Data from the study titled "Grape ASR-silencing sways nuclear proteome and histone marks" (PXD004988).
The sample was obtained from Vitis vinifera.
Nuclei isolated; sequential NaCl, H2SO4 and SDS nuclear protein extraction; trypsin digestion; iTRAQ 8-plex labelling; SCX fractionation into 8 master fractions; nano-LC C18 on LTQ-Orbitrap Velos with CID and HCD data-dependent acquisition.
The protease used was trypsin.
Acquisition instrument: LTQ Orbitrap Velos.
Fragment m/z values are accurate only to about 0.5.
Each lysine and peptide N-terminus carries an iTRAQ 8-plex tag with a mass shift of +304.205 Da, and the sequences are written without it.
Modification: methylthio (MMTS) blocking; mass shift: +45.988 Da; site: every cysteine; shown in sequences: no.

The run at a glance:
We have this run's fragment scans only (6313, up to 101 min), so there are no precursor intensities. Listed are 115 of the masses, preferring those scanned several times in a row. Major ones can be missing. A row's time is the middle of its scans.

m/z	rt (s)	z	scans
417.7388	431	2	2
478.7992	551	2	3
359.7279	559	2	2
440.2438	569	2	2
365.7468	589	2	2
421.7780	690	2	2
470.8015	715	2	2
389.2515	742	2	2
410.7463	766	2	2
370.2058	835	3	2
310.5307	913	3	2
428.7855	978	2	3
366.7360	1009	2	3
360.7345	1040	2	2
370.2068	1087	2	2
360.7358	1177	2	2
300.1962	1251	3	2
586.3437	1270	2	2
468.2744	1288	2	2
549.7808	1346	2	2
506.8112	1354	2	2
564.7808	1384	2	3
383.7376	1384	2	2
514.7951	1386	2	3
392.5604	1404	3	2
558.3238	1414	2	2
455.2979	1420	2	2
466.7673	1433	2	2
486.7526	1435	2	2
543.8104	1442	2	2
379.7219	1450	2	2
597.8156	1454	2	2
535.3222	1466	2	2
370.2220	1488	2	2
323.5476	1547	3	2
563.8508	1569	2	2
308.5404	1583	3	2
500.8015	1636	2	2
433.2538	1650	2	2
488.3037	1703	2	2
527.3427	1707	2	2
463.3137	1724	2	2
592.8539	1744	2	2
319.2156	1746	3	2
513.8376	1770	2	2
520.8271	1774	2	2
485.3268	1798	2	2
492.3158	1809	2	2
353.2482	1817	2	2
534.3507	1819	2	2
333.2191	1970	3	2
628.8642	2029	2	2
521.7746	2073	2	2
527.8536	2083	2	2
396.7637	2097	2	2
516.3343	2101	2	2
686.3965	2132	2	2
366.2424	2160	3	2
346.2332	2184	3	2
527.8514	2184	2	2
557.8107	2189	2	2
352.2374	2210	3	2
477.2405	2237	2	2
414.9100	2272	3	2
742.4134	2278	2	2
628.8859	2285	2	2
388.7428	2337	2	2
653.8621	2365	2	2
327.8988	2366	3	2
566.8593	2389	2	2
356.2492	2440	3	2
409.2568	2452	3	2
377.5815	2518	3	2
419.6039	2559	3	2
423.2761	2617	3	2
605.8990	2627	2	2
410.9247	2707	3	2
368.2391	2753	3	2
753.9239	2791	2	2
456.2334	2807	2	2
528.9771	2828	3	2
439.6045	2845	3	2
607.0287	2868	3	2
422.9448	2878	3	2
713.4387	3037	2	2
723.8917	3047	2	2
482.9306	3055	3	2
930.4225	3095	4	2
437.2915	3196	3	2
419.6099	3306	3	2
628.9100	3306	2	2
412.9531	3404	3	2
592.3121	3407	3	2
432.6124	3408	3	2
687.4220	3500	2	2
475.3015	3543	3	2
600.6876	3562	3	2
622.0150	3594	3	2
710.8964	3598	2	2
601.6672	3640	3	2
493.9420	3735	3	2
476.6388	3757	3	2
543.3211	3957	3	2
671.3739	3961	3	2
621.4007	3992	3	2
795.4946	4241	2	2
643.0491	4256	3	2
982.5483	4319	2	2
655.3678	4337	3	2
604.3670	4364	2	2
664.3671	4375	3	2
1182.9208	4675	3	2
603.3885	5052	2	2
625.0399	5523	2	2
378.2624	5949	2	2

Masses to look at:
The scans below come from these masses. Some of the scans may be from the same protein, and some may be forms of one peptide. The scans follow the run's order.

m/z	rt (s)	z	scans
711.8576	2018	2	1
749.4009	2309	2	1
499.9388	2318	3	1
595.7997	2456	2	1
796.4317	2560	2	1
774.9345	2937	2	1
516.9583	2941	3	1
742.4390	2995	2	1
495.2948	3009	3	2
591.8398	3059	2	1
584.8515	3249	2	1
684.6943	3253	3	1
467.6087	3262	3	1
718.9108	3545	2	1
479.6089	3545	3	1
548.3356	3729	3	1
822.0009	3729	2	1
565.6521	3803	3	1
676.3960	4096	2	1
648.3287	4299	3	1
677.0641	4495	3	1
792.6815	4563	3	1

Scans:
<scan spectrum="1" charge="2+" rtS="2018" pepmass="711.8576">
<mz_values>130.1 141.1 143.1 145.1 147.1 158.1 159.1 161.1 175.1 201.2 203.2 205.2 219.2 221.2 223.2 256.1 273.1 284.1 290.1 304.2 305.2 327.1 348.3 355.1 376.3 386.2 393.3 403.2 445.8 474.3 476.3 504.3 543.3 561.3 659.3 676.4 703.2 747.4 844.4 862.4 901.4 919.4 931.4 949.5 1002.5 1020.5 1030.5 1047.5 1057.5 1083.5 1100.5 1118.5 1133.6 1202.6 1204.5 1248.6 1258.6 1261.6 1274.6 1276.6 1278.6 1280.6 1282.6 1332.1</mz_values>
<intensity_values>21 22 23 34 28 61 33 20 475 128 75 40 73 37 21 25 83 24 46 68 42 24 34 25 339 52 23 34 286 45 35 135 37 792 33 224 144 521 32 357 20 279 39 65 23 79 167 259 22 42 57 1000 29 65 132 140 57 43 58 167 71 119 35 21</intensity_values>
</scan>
Peak labels: 175.1 is y1+, 290.1 is y2+, 403.2 is y3+, 474.3 is y4+, 747.4 is y7+, 862.4 is y8+, 919.4 is y9+, 1047.5 is y10+, 376.3 is b1+, 504.3 is b2+, 949.5 is b7+, 1020.5 is b8+, 1133.6 is b9+, 1248.6 is b10+, 158.1 is y1-NH3+, 273.1 is y2-NH3+, 386.2 is y3-NH3+, 901.4 is y9-H2O+, 1030.5 is y10-NH3+, 931.4 is b7-H2O+, 1002.5 is b8-H2O+, 348.3 is a1+, 476.3 is a2+, 561.3 is y5+ or b3+, 676.4 is b4+ or y6+, 703.2 is prec-H2O++
Plausible peptides:
1. AQGDADSALDR, confident, 99%

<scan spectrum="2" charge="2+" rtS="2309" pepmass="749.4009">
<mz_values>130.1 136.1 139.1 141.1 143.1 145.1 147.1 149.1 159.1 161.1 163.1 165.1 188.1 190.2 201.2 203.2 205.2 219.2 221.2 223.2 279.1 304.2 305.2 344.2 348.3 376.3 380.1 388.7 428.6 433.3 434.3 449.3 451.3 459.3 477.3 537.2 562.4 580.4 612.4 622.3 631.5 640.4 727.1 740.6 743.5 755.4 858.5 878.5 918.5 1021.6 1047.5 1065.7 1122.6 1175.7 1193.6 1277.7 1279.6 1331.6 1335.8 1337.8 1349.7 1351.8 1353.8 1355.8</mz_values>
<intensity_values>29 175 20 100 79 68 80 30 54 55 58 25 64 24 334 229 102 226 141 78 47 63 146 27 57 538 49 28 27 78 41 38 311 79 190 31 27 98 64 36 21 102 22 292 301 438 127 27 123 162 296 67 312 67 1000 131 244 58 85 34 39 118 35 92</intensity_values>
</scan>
Peak labels: 451.3 is y1+, 580.4 is y2+, 743.5 is y3+, 858.5 is y4+, 1021.6 is y5+, 1122.6 is y6+, 376.3 is b1+, 477.3 is b2+, 640.4 is b3+, 755.4 is b4+, 918.5 is b5+, 1047.5 is b6+, 433.3 is y1-H2O+, 562.4 is y2-H2O+, 459.3 is b2-H2O+, 622.3 is b3-H2O+, 348.3 is a1+, 449.3 is a2+, 612.4 is a3+, 740.6 is prec-H2O++, 136.1 is imm. Y
Plausible peptides:
1. ATYDYEK, confident, 99%

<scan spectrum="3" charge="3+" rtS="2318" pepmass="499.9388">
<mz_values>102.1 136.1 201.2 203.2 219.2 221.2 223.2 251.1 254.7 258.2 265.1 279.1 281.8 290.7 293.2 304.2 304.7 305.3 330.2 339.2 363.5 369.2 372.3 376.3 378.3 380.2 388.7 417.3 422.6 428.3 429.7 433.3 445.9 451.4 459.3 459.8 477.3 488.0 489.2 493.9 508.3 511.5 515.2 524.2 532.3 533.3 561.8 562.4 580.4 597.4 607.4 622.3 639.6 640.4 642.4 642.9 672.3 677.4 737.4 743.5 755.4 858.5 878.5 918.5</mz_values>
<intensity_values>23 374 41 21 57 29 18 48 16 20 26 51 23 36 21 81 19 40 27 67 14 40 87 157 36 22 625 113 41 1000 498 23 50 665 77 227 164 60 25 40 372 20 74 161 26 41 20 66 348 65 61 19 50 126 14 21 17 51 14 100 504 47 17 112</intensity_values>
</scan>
Same neutral mass as scan 2, at another charge and at about the same time. Shared peaks include that scan's b2+, b3+, b4+, b5+, y1+, y2+, y3+ and y4+.
Peak labels: 451.4 is y1+, 580.4 is y2+, 290.7 is y2++, 743.5 is y3+, 372.3 is y3++, 858.5 is y4+, 429.7 is y4++, 376.3 is b1+, 477.3 is b2+, 640.4 is b3+, 755.4 is b4+, 378.3 is b4++, 918.5 is b5+, 459.8 is b5++, 524.2 is b6++, 459.3 is b2-H2O+, 369.2 is b4-H2O++, 136.1 is imm. Y
Plausible peptides:
1. ATYDYEK, confident, 99%

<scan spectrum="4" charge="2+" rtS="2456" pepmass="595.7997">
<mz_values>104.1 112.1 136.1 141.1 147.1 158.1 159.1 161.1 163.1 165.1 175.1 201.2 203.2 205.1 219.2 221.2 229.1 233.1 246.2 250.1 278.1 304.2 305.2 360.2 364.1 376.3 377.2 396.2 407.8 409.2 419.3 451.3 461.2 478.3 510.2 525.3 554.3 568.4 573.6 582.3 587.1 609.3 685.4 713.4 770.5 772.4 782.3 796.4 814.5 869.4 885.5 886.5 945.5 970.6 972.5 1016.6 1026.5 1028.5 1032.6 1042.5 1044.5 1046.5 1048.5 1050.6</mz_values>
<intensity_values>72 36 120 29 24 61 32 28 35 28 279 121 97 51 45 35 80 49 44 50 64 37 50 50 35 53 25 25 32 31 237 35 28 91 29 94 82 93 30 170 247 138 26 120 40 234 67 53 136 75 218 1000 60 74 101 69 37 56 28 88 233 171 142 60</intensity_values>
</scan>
Peak labels: 175.1 is y1+, 246.2 is y2+, 377.2 is y3+, 478.3 is y4+, 609.3 is y5+, 305.2 is y5++, 772.4 is y6+, 419.3 is b1+, 582.3 is b2+, 713.4 is b3+, 814.5 is b4+, 945.5 is b5+, 1016.6 is b6+, 158.1 is y1-NH3+, 229.1 is y2-NH3+, 360.2 is y3-NH3+, 461.2 is y4-NH3+, 796.4 is b4-H2O+, 554.3 is a2+, 685.4 is a3+, 587.1 is prec-H2O++, 104.1 is imm. M, 136.1 is imm. Y
Plausible peptides:
1. NYMTMAR, confident, 98%

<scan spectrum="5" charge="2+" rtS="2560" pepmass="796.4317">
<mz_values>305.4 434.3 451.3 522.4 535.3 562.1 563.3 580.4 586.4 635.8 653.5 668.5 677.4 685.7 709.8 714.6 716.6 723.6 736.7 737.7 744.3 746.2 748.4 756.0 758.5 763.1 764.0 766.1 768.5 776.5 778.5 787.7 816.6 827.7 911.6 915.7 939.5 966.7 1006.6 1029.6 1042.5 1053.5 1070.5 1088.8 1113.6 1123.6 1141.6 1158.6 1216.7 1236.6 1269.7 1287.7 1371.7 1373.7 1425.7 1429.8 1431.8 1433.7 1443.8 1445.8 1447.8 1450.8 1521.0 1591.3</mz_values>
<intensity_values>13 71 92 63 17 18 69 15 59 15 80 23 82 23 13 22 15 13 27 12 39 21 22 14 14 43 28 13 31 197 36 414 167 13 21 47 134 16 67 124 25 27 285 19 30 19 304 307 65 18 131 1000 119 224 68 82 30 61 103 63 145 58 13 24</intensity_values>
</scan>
Peak labels: 451.3 is y1+, 522.4 is y2+, 653.5 is y3+, 816.6 is y4+, 1029.6 is y6+, 1158.6 is y7+, 563.3 is b2+, 677.4 is b3+, 776.5 is b4+, 939.5 is b5+, 1070.5 is b6+, 1141.6 is b7+, 1053.5 is b6-NH3+, 535.3 is a2+, 748.4 is a4+, 911.6 is a5+, 1042.5 is a6+, 1113.6 is a7+, 787.7 is prec-H2O++
Plausible peptides:
1. EENVYMAK, confident, 99%

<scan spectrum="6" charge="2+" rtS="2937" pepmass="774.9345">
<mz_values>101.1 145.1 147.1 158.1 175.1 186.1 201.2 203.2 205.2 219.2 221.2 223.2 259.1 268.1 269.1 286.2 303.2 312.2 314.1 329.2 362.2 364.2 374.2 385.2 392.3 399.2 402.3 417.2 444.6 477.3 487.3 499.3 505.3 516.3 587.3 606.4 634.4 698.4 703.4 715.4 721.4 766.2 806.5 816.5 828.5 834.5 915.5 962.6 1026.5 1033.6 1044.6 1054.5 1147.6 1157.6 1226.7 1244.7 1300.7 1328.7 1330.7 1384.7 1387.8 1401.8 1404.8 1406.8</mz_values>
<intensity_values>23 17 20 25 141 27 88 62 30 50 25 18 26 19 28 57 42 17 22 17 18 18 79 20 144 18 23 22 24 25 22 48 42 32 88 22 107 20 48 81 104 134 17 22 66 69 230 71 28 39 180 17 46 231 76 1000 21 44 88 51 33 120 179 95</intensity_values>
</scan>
Peak labels: 175.1 is y1+, 303.2 is y2+, 402.3 is y3+, 516.3 is y4+, 587.3 is y5+, 715.4 is y6+, 828.5 is y7+, 915.5 is y8+, 1044.6 is y9+, 1157.6 is y10+, 392.3 is b1+, 505.3 is b2+, 634.4 is b3+, 721.4 is b4+, 834.5 is b5+, 962.6 is b6+, 1033.6 is b7+, 1147.6 is b8+, 158.1 is y1-NH3+, 286.2 is y2-NH3+, 385.2 is y3-NH3+, 499.3 is y4-NH3+, 698.4 is y6-NH3+, 1026.5 is y9-H2O+, 487.3 is b2-H2O+, 703.4 is b4-H2O+, 816.5 is b5-H2O+, 364.2 is a1+, 477.3 is a2+, 606.4 is a3+, 766.2 is prec-H2O++
Plausible peptides:
1. SLESLQANVQR, confident, 99%

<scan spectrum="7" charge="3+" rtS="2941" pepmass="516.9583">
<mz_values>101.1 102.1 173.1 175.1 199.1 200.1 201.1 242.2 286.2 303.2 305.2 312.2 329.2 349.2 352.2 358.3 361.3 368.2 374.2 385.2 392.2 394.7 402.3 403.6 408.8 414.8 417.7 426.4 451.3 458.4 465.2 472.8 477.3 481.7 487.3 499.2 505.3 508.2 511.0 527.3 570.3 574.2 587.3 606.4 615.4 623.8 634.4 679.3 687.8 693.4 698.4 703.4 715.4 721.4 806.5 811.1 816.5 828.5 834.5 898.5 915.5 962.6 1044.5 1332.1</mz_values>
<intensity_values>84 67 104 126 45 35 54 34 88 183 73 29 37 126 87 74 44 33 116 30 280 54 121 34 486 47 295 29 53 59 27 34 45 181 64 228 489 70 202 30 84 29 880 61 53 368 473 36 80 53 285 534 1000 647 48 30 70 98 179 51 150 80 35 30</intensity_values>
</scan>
The same neutral mass as scan 6, at another charge and at about the same time. The peaks in common include scan 6's y1+, y2+, y3+, y5+, y6+, y7+, y8+ and y9+.
Peak labels: 175.1 is y1+, 303.2 is y2+, 402.3 is y3+, 587.3 is y5+, 715.4 is y6+, 358.3 is y6++, 828.5 is y7+, 414.8 is y7++, 915.5 is y8+, 458.4 is y8++, 1044.5 is y9+, 392.2 is b1+, 505.3 is b2+, 634.4 is b3+, 721.4 is b4+, 834.5 is b5+, 417.7 is b5++, 962.6 is b6+, 481.7 is b6++, 574.2 is b8++, 623.8 is b9++, 687.8 is b10++, 286.2 is y2-NH3+, 385.2 is y3-NH3+, 499.2 is y4-NH3+, 698.4 is y6-NH3+, 898.5 is y8-NH3+, 487.3 is b2-H2O+, 703.4 is b4-H2O+, 816.5 is b5-H2O+, 408.8 is b5-H2O++, 472.8 is b6-H2O++, 477.3 is a2+, 606.4 is a3+, 693.4 is a4+, 570.3 is y5-NH3+ or y10-H2O++, 511.0 is prec-H2O+++
Plausible peptides:
1. SLESLQANVQR, confident, 99%

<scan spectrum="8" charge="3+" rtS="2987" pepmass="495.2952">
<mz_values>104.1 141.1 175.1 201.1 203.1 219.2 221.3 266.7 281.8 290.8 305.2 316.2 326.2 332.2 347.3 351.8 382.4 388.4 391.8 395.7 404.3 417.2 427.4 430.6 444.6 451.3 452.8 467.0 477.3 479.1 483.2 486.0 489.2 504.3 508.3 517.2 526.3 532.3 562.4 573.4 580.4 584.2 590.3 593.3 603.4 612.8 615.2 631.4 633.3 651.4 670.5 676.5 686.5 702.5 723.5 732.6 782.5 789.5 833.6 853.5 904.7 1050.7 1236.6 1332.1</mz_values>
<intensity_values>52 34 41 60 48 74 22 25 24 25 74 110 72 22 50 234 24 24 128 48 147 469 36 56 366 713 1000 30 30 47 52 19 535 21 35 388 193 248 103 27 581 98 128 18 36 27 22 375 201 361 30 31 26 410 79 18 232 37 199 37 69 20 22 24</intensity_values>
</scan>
Peak labels: 451.3 is y1+, 580.4 is y2+, 290.8 is y2++, 651.4 is y3+, 326.2 is y3++, 782.5 is y4+, 391.8 is y4++, 853.5 is y5+, 427.4 is y5++, 532.3 is b2+, 631.4 is b3+, 316.2 is b3++, 702.5 is b4+, 351.8 is b4++, 833.6 is b5+, 417.2 is b5++, 904.7 is b6+, 452.8 is b6++, 517.2 is b7++, 562.4 is y2-H2O+, 633.3 is y3-H2O+, 508.3 is b7-H2O++, 504.3 is a2+, 603.4 is a3+, 489.2 is prec-H2O+++, 104.1 is imm. M
Plausible peptides:
1. INVAMAEK, confident, 99%

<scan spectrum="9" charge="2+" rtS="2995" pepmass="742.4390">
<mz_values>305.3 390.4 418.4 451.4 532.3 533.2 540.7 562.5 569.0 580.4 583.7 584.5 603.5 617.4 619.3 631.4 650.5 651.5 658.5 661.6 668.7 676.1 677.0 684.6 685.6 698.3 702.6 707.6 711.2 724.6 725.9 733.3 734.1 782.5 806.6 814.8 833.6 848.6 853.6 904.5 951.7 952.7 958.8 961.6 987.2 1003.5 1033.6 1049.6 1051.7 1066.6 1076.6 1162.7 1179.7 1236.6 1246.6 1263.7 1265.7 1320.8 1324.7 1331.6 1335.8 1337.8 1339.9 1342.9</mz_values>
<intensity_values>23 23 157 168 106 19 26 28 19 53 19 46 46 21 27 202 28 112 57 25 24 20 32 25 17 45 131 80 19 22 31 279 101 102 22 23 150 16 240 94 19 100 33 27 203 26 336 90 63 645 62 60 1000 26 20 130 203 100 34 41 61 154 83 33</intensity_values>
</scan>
The same neutral mass as scan 8, at another charge and at about the same time. The peaks in common include that scan's b4+, b5+, b6+, y1+, y2+, y3+, y4+ and y5+.
Peak labels: 451.4 is y1+, 580.4 is y2+, 651.5 is y3+, 782.5 is y4+, 853.6 is y5+, 952.7 is y6+, 1066.6 is y7+, 418.4 is b1+, 532.3 is b2+, 631.4 is b3+, 702.6 is b4+, 833.6 is b5+, 904.5 is b6+, 1033.6 is b7+, 562.5 is y2-H2O+, 1049.6 is y7-NH3+, 684.6 is b4-H2O+, 390.4 is a1+, 603.5 is a3+, 733.3 is prec-H2O++, 533.2 is b2+ M+1
Plausible peptides:
1. INVAMAEK, confident, 99%

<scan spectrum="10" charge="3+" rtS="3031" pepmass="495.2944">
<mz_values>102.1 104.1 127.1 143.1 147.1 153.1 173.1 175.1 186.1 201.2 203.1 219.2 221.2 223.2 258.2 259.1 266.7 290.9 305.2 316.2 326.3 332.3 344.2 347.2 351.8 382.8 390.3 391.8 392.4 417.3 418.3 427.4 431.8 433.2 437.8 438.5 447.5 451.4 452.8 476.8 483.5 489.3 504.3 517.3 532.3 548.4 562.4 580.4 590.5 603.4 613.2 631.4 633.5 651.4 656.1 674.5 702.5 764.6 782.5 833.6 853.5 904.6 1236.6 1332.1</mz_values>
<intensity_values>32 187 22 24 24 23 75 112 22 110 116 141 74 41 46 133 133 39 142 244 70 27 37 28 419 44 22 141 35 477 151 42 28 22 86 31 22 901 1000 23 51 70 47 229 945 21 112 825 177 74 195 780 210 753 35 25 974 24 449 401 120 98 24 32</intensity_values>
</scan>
Same neutral mass as scan 9, at another charge. The peaks in common include scan 9's b4+, b5+, b6+, y1+, y2+, y3+, y4+ and y5+.
Peak labels: 451.4 is y1+, 580.4 is y2+, 290.9 is y2++, 651.4 is y3+, 326.3 is y3++, 782.5 is y4+, 391.8 is y4++, 853.5 is y5+, 427.4 is y5++, 476.8 is y6++, 532.3 is b2+, 266.7 is b2++, 631.4 is b3+, 316.2 is b3++, 702.5 is b4+, 351.8 is b4++, 833.6 is b5+, 417.3 is b5++, 904.6 is b6+, 452.8 is b6++, 517.3 is b7++, 433.2 is y1-H2O+, 562.4 is y2-H2O+, 633.5 is y3-H2O+, 382.8 is y4-H2O++, 390.3 is a1+, 504.3 is a2+, 603.4 is a3+, 489.3 is prec-H2O+++, 104.1 is imm. M
Plausible peptides:
1. INVAMAEK, confident, 99%

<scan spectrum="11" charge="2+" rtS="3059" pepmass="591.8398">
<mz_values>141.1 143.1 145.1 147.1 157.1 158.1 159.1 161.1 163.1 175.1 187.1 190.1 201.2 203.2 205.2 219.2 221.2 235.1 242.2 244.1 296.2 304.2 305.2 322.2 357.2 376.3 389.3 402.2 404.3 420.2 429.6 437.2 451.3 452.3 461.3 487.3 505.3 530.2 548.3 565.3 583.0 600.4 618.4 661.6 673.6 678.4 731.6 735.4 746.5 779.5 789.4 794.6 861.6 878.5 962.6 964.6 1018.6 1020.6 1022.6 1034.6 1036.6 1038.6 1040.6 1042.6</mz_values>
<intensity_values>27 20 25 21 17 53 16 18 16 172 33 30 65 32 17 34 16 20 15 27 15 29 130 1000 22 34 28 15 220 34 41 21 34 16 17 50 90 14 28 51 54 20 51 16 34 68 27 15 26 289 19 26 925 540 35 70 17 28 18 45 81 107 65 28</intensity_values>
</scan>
Peak labels: 175.1 is y1+, 322.2 is y2+, 437.2 is y3+, 565.3 is y4+, 678.4 is y5+, 779.5 is y6+, 404.3 is b1+, 505.3 is b2+, 618.4 is b3+, 746.5 is b4+, 861.6 is b5+, 158.1 is y1-NH3+, 304.2 is y2-H2O+, 305.2 is y2-NH3+, 420.2 is y3-NH3+, 548.3 is y4-NH3+, 487.3 is b2-H2O+, 600.4 is b3-H2O+, 376.3 is a1+, 583.0 is prec-H2O++
Plausible peptides:
1. VTIQDFR, confident, 99%

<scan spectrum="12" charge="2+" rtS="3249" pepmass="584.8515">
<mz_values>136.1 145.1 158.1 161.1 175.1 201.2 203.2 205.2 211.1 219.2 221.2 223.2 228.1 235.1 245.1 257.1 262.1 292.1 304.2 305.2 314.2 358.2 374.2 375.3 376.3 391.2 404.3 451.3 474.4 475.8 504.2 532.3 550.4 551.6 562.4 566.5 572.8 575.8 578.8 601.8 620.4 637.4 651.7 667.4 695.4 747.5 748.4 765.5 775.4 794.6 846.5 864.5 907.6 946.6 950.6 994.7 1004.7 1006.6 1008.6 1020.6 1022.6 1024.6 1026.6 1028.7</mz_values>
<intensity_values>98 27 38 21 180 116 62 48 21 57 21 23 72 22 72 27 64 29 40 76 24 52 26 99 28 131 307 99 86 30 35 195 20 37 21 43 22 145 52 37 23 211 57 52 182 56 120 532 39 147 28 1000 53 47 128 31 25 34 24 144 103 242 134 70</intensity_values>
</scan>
Peak labels: 175.1 is y1+, 262.1 is y2+, 375.3 is y3+, 474.4 is y4+, 637.4 is y5+, 765.5 is y6+, 404.3 is b1+, 532.3 is b2+, 695.4 is b3+, 794.6 is b4+, 907.6 is b5+, 994.7 is b6+, 158.1 is y1-NH3+, 245.1 is y2-NH3+, 358.2 is y3-NH3+, 620.4 is y5-NH3+, 748.4 is y6-NH3+, 667.4 is a3+, 575.8 is prec-H2O++, 136.1 is imm. Y
Plausible peptides:
1. VQYVLSR, confident, 98%

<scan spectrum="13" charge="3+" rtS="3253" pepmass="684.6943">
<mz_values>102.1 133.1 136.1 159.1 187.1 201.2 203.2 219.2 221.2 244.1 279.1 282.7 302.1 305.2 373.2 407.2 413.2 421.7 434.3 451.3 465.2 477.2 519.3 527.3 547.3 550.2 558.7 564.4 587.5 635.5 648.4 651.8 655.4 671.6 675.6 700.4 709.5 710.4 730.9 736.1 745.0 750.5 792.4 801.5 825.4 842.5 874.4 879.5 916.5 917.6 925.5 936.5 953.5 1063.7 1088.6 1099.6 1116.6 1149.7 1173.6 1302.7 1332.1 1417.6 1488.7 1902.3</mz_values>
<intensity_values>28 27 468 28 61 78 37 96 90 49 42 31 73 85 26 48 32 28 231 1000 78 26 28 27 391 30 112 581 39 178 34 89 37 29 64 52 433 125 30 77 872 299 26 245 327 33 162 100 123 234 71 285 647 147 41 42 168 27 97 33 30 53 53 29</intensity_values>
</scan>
Peak labels: 451.3 is y1+, 564.4 is y2+, 282.7 is y2++, 635.5 is y3+, 750.5 is y4+, 879.5 is y5+, 936.5 is y6+, 1099.6 is y7+, 434.3 is b1+, 547.3 is b2+, 825.4 is b4+, 413.2 is b4++, 953.5 is b5+, 477.2 is b5++, 1116.6 is b6+, 558.7 is b6++, 1173.6 is b7+, 587.5 is b7++, 1302.7 is b8+, 651.8 is b8++, 1417.6 is b9+, 709.5 is b9++, 1488.7 is b10+, 745.0 is b10++, 801.5 is b11++, 700.4 is b9-H2O++, 736.1 is b10-H2O++, 792.4 is b11-H2O++, 519.3 is a2+, 925.5 is a5+, 136.1 is imm. Y
Plausible peptides:
1. EIYDQYGEDALK, confident, 99%

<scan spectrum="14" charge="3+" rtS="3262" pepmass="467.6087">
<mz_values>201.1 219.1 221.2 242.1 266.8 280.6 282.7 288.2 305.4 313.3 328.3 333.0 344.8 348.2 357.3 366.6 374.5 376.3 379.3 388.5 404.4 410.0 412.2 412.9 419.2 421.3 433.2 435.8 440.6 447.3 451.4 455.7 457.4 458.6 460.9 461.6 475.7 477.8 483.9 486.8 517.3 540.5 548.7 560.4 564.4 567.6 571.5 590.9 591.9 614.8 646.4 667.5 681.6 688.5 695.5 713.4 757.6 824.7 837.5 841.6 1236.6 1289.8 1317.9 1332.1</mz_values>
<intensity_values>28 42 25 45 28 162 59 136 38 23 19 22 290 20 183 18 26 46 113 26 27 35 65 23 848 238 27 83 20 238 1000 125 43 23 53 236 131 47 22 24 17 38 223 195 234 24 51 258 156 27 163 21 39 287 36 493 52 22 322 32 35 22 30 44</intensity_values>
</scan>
Peak labels: 451.4 is y1+, 564.4 is y2+, 282.7 is y2++, 713.4 is y3+, 357.3 is y3++, 841.6 is y4+, 421.3 is y4++, 477.8 is y5++, 376.3 is b1+, 447.3 is b2+, 560.4 is b3+, 280.6 is b3++, 688.5 is b4+, 344.8 is b4++, 837.5 is b5+, 419.2 is b5++, 475.7 is b6++, 348.2 is a1+, 461.6 is prec-H2O+++
Plausible peptides:
1. AAIQCLK, confident, 99%

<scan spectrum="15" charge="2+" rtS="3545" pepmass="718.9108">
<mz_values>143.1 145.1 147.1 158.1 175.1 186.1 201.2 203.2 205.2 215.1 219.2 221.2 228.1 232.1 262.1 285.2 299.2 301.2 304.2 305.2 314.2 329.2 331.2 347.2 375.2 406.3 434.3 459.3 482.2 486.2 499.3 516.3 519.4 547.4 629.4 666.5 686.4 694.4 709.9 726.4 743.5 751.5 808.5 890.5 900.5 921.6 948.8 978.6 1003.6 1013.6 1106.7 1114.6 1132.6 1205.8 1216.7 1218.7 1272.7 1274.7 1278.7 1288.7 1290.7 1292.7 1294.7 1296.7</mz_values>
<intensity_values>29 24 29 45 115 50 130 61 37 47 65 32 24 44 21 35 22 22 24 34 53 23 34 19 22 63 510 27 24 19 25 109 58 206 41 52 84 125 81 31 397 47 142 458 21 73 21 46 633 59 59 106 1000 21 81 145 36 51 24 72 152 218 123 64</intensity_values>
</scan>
Peak labels: 175.1 is y1+, 232.1 is y2+, 331.2 is y3+, 459.3 is y4+, 516.3 is y5+, 629.4 is y6+, 686.4 is y7+, 743.5 is y8+, 890.5 is y9+, 1003.6 is y10+, 434.3 is b1+, 547.4 is b2+, 694.4 is b3+, 751.5 is b4+, 808.5 is b5+, 921.6 is b6+, 978.6 is b7+, 1106.7 is b8+, 1205.8 is b9+, 158.1 is y1-NH3+, 215.1 is y2-NH3+, 314.2 is y3-NH3+, 499.3 is y5-NH3+, 726.4 is y8-NH3+, 406.3 is a1+, 519.4 is a2+, 666.5 is a3+, 709.9 is prec-H2O++
Plausible peptides:
1. ELFGGIGQVGR, confident, 99%

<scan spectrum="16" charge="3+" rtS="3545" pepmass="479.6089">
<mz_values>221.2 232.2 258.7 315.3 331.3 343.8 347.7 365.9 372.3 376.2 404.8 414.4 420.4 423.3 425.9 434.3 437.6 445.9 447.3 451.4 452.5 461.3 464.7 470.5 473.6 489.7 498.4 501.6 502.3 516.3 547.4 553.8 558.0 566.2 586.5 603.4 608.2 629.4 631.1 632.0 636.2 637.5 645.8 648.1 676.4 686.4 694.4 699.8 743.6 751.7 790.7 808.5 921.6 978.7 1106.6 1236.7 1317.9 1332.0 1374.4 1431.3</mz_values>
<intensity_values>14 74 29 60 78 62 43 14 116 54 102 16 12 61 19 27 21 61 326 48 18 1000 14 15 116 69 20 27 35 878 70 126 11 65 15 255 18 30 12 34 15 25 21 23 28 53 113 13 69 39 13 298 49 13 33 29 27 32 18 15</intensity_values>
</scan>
Same neutral mass as scan 15, in a different charge state and at about the same time. The peaks in common include scan 15's b7+, b8+, y2+, y3+, y5+, y6+, y7+ and y8+.
Peak labels: 232.2 is y2+, 331.3 is y3+, 516.3 is y5+, 258.7 is y5++, 629.4 is y6+, 315.3 is y6++, 686.4 is y7+, 343.8 is y7++, 743.6 is y8+, 372.3 is y8++, 445.9 is y9++, 502.3 is y10++, 434.3 is b1+, 547.4 is b2+, 694.4 is b3+, 751.7 is b4+, 808.5 is b5+, 404.8 is b5++, 921.6 is b6+, 461.3 is b6++, 978.7 is b7+, 1106.6 is b8+, 553.8 is b8++, 603.4 is b9++, 632.0 is b10++, 676.4 is b3-H2O+, 473.6 is prec-H2O+++
Plausible peptides:
1. ELFGGIGQVGR, confident, 99%

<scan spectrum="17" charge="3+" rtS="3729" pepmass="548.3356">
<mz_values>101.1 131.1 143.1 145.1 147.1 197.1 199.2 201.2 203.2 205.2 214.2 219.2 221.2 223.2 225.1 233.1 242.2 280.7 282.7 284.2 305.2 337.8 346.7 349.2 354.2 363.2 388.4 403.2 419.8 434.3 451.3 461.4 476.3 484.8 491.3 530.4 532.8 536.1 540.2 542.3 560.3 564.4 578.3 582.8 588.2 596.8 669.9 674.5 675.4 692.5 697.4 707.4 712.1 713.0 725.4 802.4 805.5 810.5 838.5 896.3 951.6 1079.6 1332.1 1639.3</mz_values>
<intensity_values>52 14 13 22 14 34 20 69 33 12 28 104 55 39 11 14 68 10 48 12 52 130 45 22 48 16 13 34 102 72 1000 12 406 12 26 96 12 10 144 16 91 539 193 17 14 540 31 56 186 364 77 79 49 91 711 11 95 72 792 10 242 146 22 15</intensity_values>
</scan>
Peak labels: 451.3 is y1+, 564.4 is y2+, 282.7 is y2++, 692.5 is y3+, 346.7 is y3++, 805.5 is y4+, 403.2 is y4++, 491.3 is b2+, 578.3 is b3+, 725.4 is b4+, 838.5 is b5+, 419.8 is b5++, 951.6 is b6+, 476.3 is b6++, 1079.6 is b7+, 540.2 is b7++, 596.8 is b8++, 674.5 is y3-H2O+, 675.4 is y3-NH3+, 337.8 is y3-H2O++, 560.3 is b3-H2O+, 707.4 is b4-H2O+, 354.2 is b4-H2O++
Plausible peptides:
1. EGSFLIQIK, confident, 99%

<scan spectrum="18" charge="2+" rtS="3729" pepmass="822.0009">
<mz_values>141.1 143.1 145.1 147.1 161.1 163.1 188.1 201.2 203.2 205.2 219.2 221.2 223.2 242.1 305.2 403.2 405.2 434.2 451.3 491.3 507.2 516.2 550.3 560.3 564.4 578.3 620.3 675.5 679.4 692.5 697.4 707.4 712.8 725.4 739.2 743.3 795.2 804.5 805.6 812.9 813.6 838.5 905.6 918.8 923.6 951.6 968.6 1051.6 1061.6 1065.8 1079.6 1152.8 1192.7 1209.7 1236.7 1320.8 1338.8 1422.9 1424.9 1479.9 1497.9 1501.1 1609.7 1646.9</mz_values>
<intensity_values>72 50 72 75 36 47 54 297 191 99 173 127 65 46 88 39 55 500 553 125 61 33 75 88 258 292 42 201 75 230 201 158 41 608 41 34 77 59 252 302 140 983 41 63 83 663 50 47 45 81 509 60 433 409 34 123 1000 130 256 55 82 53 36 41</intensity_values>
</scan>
The same neutral mass as scan 17, at another charge and at about the same time. The peaks in common include scan 17's b4+, b5+, b6+, b7+, y1+, y2+, y3+ and y4+.
Peak labels: 451.3 is y1+, 564.4 is y2+, 692.5 is y3+, 805.6 is y4+, 918.8 is y5+, 1065.8 is y6+, 1152.8 is y7+, 1209.7 is y8+, 434.2 is b1+, 491.3 is b2+, 578.3 is b3+, 725.4 is b4+, 838.5 is b5+, 951.6 is b6+, 1079.6 is b7+, 1192.7 is b8+, 675.5 is y3-NH3+, 560.3 is b3-H2O+, 707.4 is b4-H2O+, 1061.6 is b7-H2O+, 550.3 is a3+, 697.4 is a4+, 923.6 is a6+, 1051.6 is a7+, 812.9 is prec-H2O++
Plausible peptides:
1. EGSFLIQIK, confident, 99%

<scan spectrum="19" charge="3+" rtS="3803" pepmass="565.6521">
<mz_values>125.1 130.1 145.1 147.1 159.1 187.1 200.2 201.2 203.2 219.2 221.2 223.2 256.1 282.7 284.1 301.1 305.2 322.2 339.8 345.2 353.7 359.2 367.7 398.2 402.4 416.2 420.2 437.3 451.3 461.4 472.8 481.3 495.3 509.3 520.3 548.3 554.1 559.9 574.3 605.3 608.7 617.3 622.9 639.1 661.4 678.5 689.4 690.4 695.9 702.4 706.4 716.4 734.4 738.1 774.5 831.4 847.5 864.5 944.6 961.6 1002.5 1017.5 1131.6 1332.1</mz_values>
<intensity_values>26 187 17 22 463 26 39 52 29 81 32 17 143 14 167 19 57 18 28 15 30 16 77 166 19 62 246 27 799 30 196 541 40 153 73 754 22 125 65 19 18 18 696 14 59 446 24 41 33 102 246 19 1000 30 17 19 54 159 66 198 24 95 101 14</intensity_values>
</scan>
Peak labels: 451.3 is y1+, 678.5 is y3+, 339.8 is y3++, 864.5 is y4+, 961.6 is y5+, 481.3 is y5++, 574.3 is y6++, 420.2 is b1+, 548.3 is b2+, 734.4 is b3+, 367.7 is b3++, 831.4 is b4+, 416.2 is b4++, 1017.5 is b5+, 509.3 is b5++, 1131.6 is b6+, 622.9 is b7++, 661.4 is y3-NH3+, 847.5 is y4-NH3+, 944.6 is y5-NH3+, 520.3 is a2+, 706.4 is a3+, 559.9 is prec-H2O+++, 159.1 is imm. W
Plausible peptides:
1. DQWPWNIK, confident, 99%

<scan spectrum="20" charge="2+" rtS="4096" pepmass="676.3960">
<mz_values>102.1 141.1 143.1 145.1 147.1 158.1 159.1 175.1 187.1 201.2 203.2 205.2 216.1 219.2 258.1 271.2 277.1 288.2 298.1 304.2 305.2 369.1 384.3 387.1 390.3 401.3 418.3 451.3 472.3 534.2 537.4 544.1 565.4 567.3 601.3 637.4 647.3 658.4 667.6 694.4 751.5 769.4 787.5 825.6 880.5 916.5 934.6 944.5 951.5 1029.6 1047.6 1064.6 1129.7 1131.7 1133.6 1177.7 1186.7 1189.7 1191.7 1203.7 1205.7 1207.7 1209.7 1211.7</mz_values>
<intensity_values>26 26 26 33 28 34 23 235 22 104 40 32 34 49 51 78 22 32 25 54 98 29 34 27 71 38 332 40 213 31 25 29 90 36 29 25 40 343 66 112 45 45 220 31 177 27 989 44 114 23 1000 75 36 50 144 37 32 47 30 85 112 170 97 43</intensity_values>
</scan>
Peak labels: 175.1 is y1+, 288.2 is y2+, 401.3 is y3+, 472.3 is y4+, 601.3 is y5+, 658.4 is y6+, 787.5 is y7+, 934.6 is y8+, 418.3 is b1+, 565.4 is b2+, 694.4 is b3+, 751.5 is b4+, 880.5 is b5+, 951.5 is b6+, 1064.6 is b7+, 1177.7 is b8+, 158.1 is y1-NH3+, 271.2 is y2-NH3+, 384.3 is y3-NH3+, 769.4 is y7-H2O+, 916.5 is y8-H2O+, 1047.6 is b7-NH3+, 390.3 is a1+, 537.4 is a2+, 667.6 is prec-H2O++
Plausible peptides:
1. IFEGEALLR, confident, 99%

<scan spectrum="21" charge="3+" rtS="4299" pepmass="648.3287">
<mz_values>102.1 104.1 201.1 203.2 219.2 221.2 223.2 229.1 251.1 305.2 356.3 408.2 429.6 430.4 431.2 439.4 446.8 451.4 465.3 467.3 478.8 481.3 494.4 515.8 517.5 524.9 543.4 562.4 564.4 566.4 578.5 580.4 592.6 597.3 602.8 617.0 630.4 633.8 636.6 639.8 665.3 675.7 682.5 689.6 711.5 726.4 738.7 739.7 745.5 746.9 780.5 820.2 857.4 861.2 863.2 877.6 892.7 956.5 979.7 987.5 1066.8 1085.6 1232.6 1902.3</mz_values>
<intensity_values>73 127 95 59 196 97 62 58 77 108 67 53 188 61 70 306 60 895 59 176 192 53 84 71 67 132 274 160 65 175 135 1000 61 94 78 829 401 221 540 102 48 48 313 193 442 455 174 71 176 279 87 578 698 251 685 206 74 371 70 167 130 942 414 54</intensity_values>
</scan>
Peak labels: 451.4 is y1+, 580.4 is y2+, 711.5 is y3+, 356.3 is y3++, 987.5 is y5+, 494.4 is y5++, 738.7 is y9++, 597.3 is b2+, 726.4 is b3+, 857.4 is b4+, 956.5 is b5+, 478.8 is b5++, 1085.6 is b6+, 543.4 is b6++, 1232.6 is b7+, 617.0 is b7++, 682.5 is b8++, 746.9 is b9++, 562.4 is y2-H2O+, 429.6 is y4++ or b4++, 104.1 is imm. M
Plausible peptides:
1. YEEMVEFMEK, confident, 99%

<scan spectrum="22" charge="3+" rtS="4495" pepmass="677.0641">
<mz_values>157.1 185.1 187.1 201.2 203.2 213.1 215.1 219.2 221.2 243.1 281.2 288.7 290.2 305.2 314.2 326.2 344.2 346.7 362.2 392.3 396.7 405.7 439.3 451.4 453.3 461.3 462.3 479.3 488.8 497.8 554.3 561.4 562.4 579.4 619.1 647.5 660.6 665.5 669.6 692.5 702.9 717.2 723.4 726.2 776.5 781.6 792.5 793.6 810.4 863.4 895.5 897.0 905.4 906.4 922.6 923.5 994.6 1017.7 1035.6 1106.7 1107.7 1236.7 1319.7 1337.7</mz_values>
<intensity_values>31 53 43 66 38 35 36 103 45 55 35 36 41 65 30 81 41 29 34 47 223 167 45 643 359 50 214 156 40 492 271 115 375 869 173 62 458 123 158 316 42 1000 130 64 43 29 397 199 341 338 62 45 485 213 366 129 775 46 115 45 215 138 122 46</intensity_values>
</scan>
Peak labels: 451.4 is y1+, 579.4 is y2+, 290.2 is y2++, 692.5 is y3+, 346.7 is y3++, 793.6 is y4+, 922.6 is y5+, 1035.6 is y6+, 1106.7 is y7+, 392.3 is b1+, 479.3 is b2+, 723.4 is b4+, 810.4 is b5+, 405.7 is b5++, 994.6 is b7+, 497.8 is b7++, 1107.7 is b8+, 1236.7 is b9+, 619.1 is b9++, 1337.7 is b10+, 669.6 is b10++, 561.4 is y2-H2O+, 562.4 is y2-NH3+, 1017.7 is y6-H2O+, 461.3 is b2-H2O+, 792.5 is b5-H2O+, 453.3 is b6-H2O++, 488.8 is b7-H2O++, 1319.7 is b10-H2O+, 660.6 is b10-H2O++, 717.2 is b11-H2O++
Plausible peptides:
1. SSPFSLALETLQK, confident, 99%

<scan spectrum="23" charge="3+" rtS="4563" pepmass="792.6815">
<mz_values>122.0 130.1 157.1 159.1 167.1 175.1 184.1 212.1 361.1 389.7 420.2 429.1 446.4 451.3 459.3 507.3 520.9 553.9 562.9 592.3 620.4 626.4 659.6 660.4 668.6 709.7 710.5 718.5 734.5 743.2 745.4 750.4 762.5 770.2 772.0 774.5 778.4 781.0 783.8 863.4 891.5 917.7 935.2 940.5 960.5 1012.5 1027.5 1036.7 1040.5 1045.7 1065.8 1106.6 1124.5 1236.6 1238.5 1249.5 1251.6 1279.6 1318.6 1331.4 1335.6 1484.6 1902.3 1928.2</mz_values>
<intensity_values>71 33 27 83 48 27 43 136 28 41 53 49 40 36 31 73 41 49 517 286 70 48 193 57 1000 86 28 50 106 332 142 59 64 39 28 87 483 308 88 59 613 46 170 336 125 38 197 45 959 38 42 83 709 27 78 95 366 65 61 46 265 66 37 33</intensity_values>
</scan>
Peak labels: 175.1 is y1+, 507.3 is y4+, 620.4 is y5+, 734.5 is y6+, 940.5 is y8+, 1027.5 is y9+, 1124.5 is y10+, 562.9 is y10++, 1238.5 is y11+, 1335.6 is y12+, 668.6 is y12++, 1484.6 is y13+, 743.2 is y13++, 420.2 is b1+, 592.3 is b3+, 778.4 is b4+, 389.7 is b4++, 891.5 is b5+, 1040.5 is b6+, 1251.6 is b8+, 718.5 is b10++, 935.2 is b14++, 157.1 is y1-H2O+, 774.5 is y7-NH3+, 1106.6 is y10-H2O+, 553.9 is y10-H2O++, 1318.6 is y12-NH3+, 459.3 is b2-H2O+, 783.8 is b11-H2O++, 750.4 is a4+, 863.4 is a5+, 1012.5 is a6+, 659.6 is y12-H2O++ or y12-NH3++, 709.7 is b10-H2O++ or b10-NH3++, 159.1 is imm. W
Plausible peptides:
1. DGDWLCPNPSCGNLNFAR as its M+1 isotope, confident, 99%

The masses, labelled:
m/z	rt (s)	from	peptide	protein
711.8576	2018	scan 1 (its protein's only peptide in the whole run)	AQGDADSALDR	40S ribosomal protein S21 (F6I4M8) (rests on one peptide)
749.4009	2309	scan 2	ATYDYEK	RING-type E3 ubiquitin transferase BRCA1 (A0ABY9D8J6)
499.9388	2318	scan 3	ATYDYEK	RING-type E3 ubiquitin transferase BRCA1 (A0ABY9D8J6)
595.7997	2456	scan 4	NYMTMAR	RING-type E3 ubiquitin transferase BRCA1 (A0ABY9D8J6)
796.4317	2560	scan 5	EENVYMAK	14-3-3 domain-containing protein (A0ABY9DQ07)
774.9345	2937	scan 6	SLESLQANVQR	60S ribosomal protein L13 (A0A438DN61)
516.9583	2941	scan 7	SLESLQANVQR	60S ribosomal protein L13 (A0A438DN61)
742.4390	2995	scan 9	INVAMAEK	Transcription initiation factor TFIID subunit 15b (F6HHN8)
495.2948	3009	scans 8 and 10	INVAMAEK	Transcription initiation factor TFIID subunit 15b (F6HHN8)
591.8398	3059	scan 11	VTIQDFR	DEK-C domain-containing protein (A5B3J4)
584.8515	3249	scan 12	VQYVLSR	40S ribosomal protein S9-2 (A0A438HD47)
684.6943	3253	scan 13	EIYDQYGEDALK	DnaJ protein-like (A0A438DD10)
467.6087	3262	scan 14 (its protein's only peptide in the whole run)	AAIQCLK	Vacuolar protein sorting-associated protein 32-like 2 (A0ABY9CRW3) (rests on one peptide)
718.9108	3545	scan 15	ELFGGIGQVGR	Transcription initiation factor TFIID subunit 15b (F6HHN8)
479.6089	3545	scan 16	ELFGGIGQVGR	Transcription initiation factor TFIID subunit 15b (F6HHN8)
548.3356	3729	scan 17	EGSFLIQIK	Uncharacterized protein (A0A438E5E2)
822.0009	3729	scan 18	EGSFLIQIK	Uncharacterized protein (A0A438E5E2)
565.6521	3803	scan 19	DQWPWNIK	Transcription initiation factor TFIID subunit 15b (F6HHN8)
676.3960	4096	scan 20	IFEGEALLR	40S ribosomal protein S9-2 (A0A438HD47)
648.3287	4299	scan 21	YEEMVEFMEK	14-3-3 domain-containing protein (A0ABY9DQ07)
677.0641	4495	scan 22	SSPFSLALETLQK	RNase III domain-containing protein (D7SHV0)
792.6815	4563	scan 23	DGDWLCPNPSCGNLNFAR as its M+1 isotope	Transcription initiation factor TFIID subunit 15b (F6HHN8)

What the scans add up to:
- Scans 2, 3 and 4: 2 peptides of RING-type E3 ubiquitin transferase BRCA1 (VitviT2T_021970, A0ABY9D8J6). These scans cover residues 167-173 and 189-195 of its 875 residues.
- Scans 5 and 21: 2 peptides of 14-3-3 domain-containing protein (VitviT2T_027243, A0ABY9DQ07). These scans cover residues 9-16 and 24-33 of its 260 residues.
- Scans 8, 9, 10, 15, 16, 19 and 23: 4 peptides of Transcription initiation factor TFIID subunit 15b (VIT_12s0057g00880, F6HHN8). These scans cover residues 172-189, 406-416, 425-432 and 472-479 of its 529 residues.
- Scans 12 and 20: 2 peptides of 40S ribosomal protein S9-2 (RPS9C_0, A0A438HD47). These scans cover residues 47-53 and 72-80 of its 655 residues.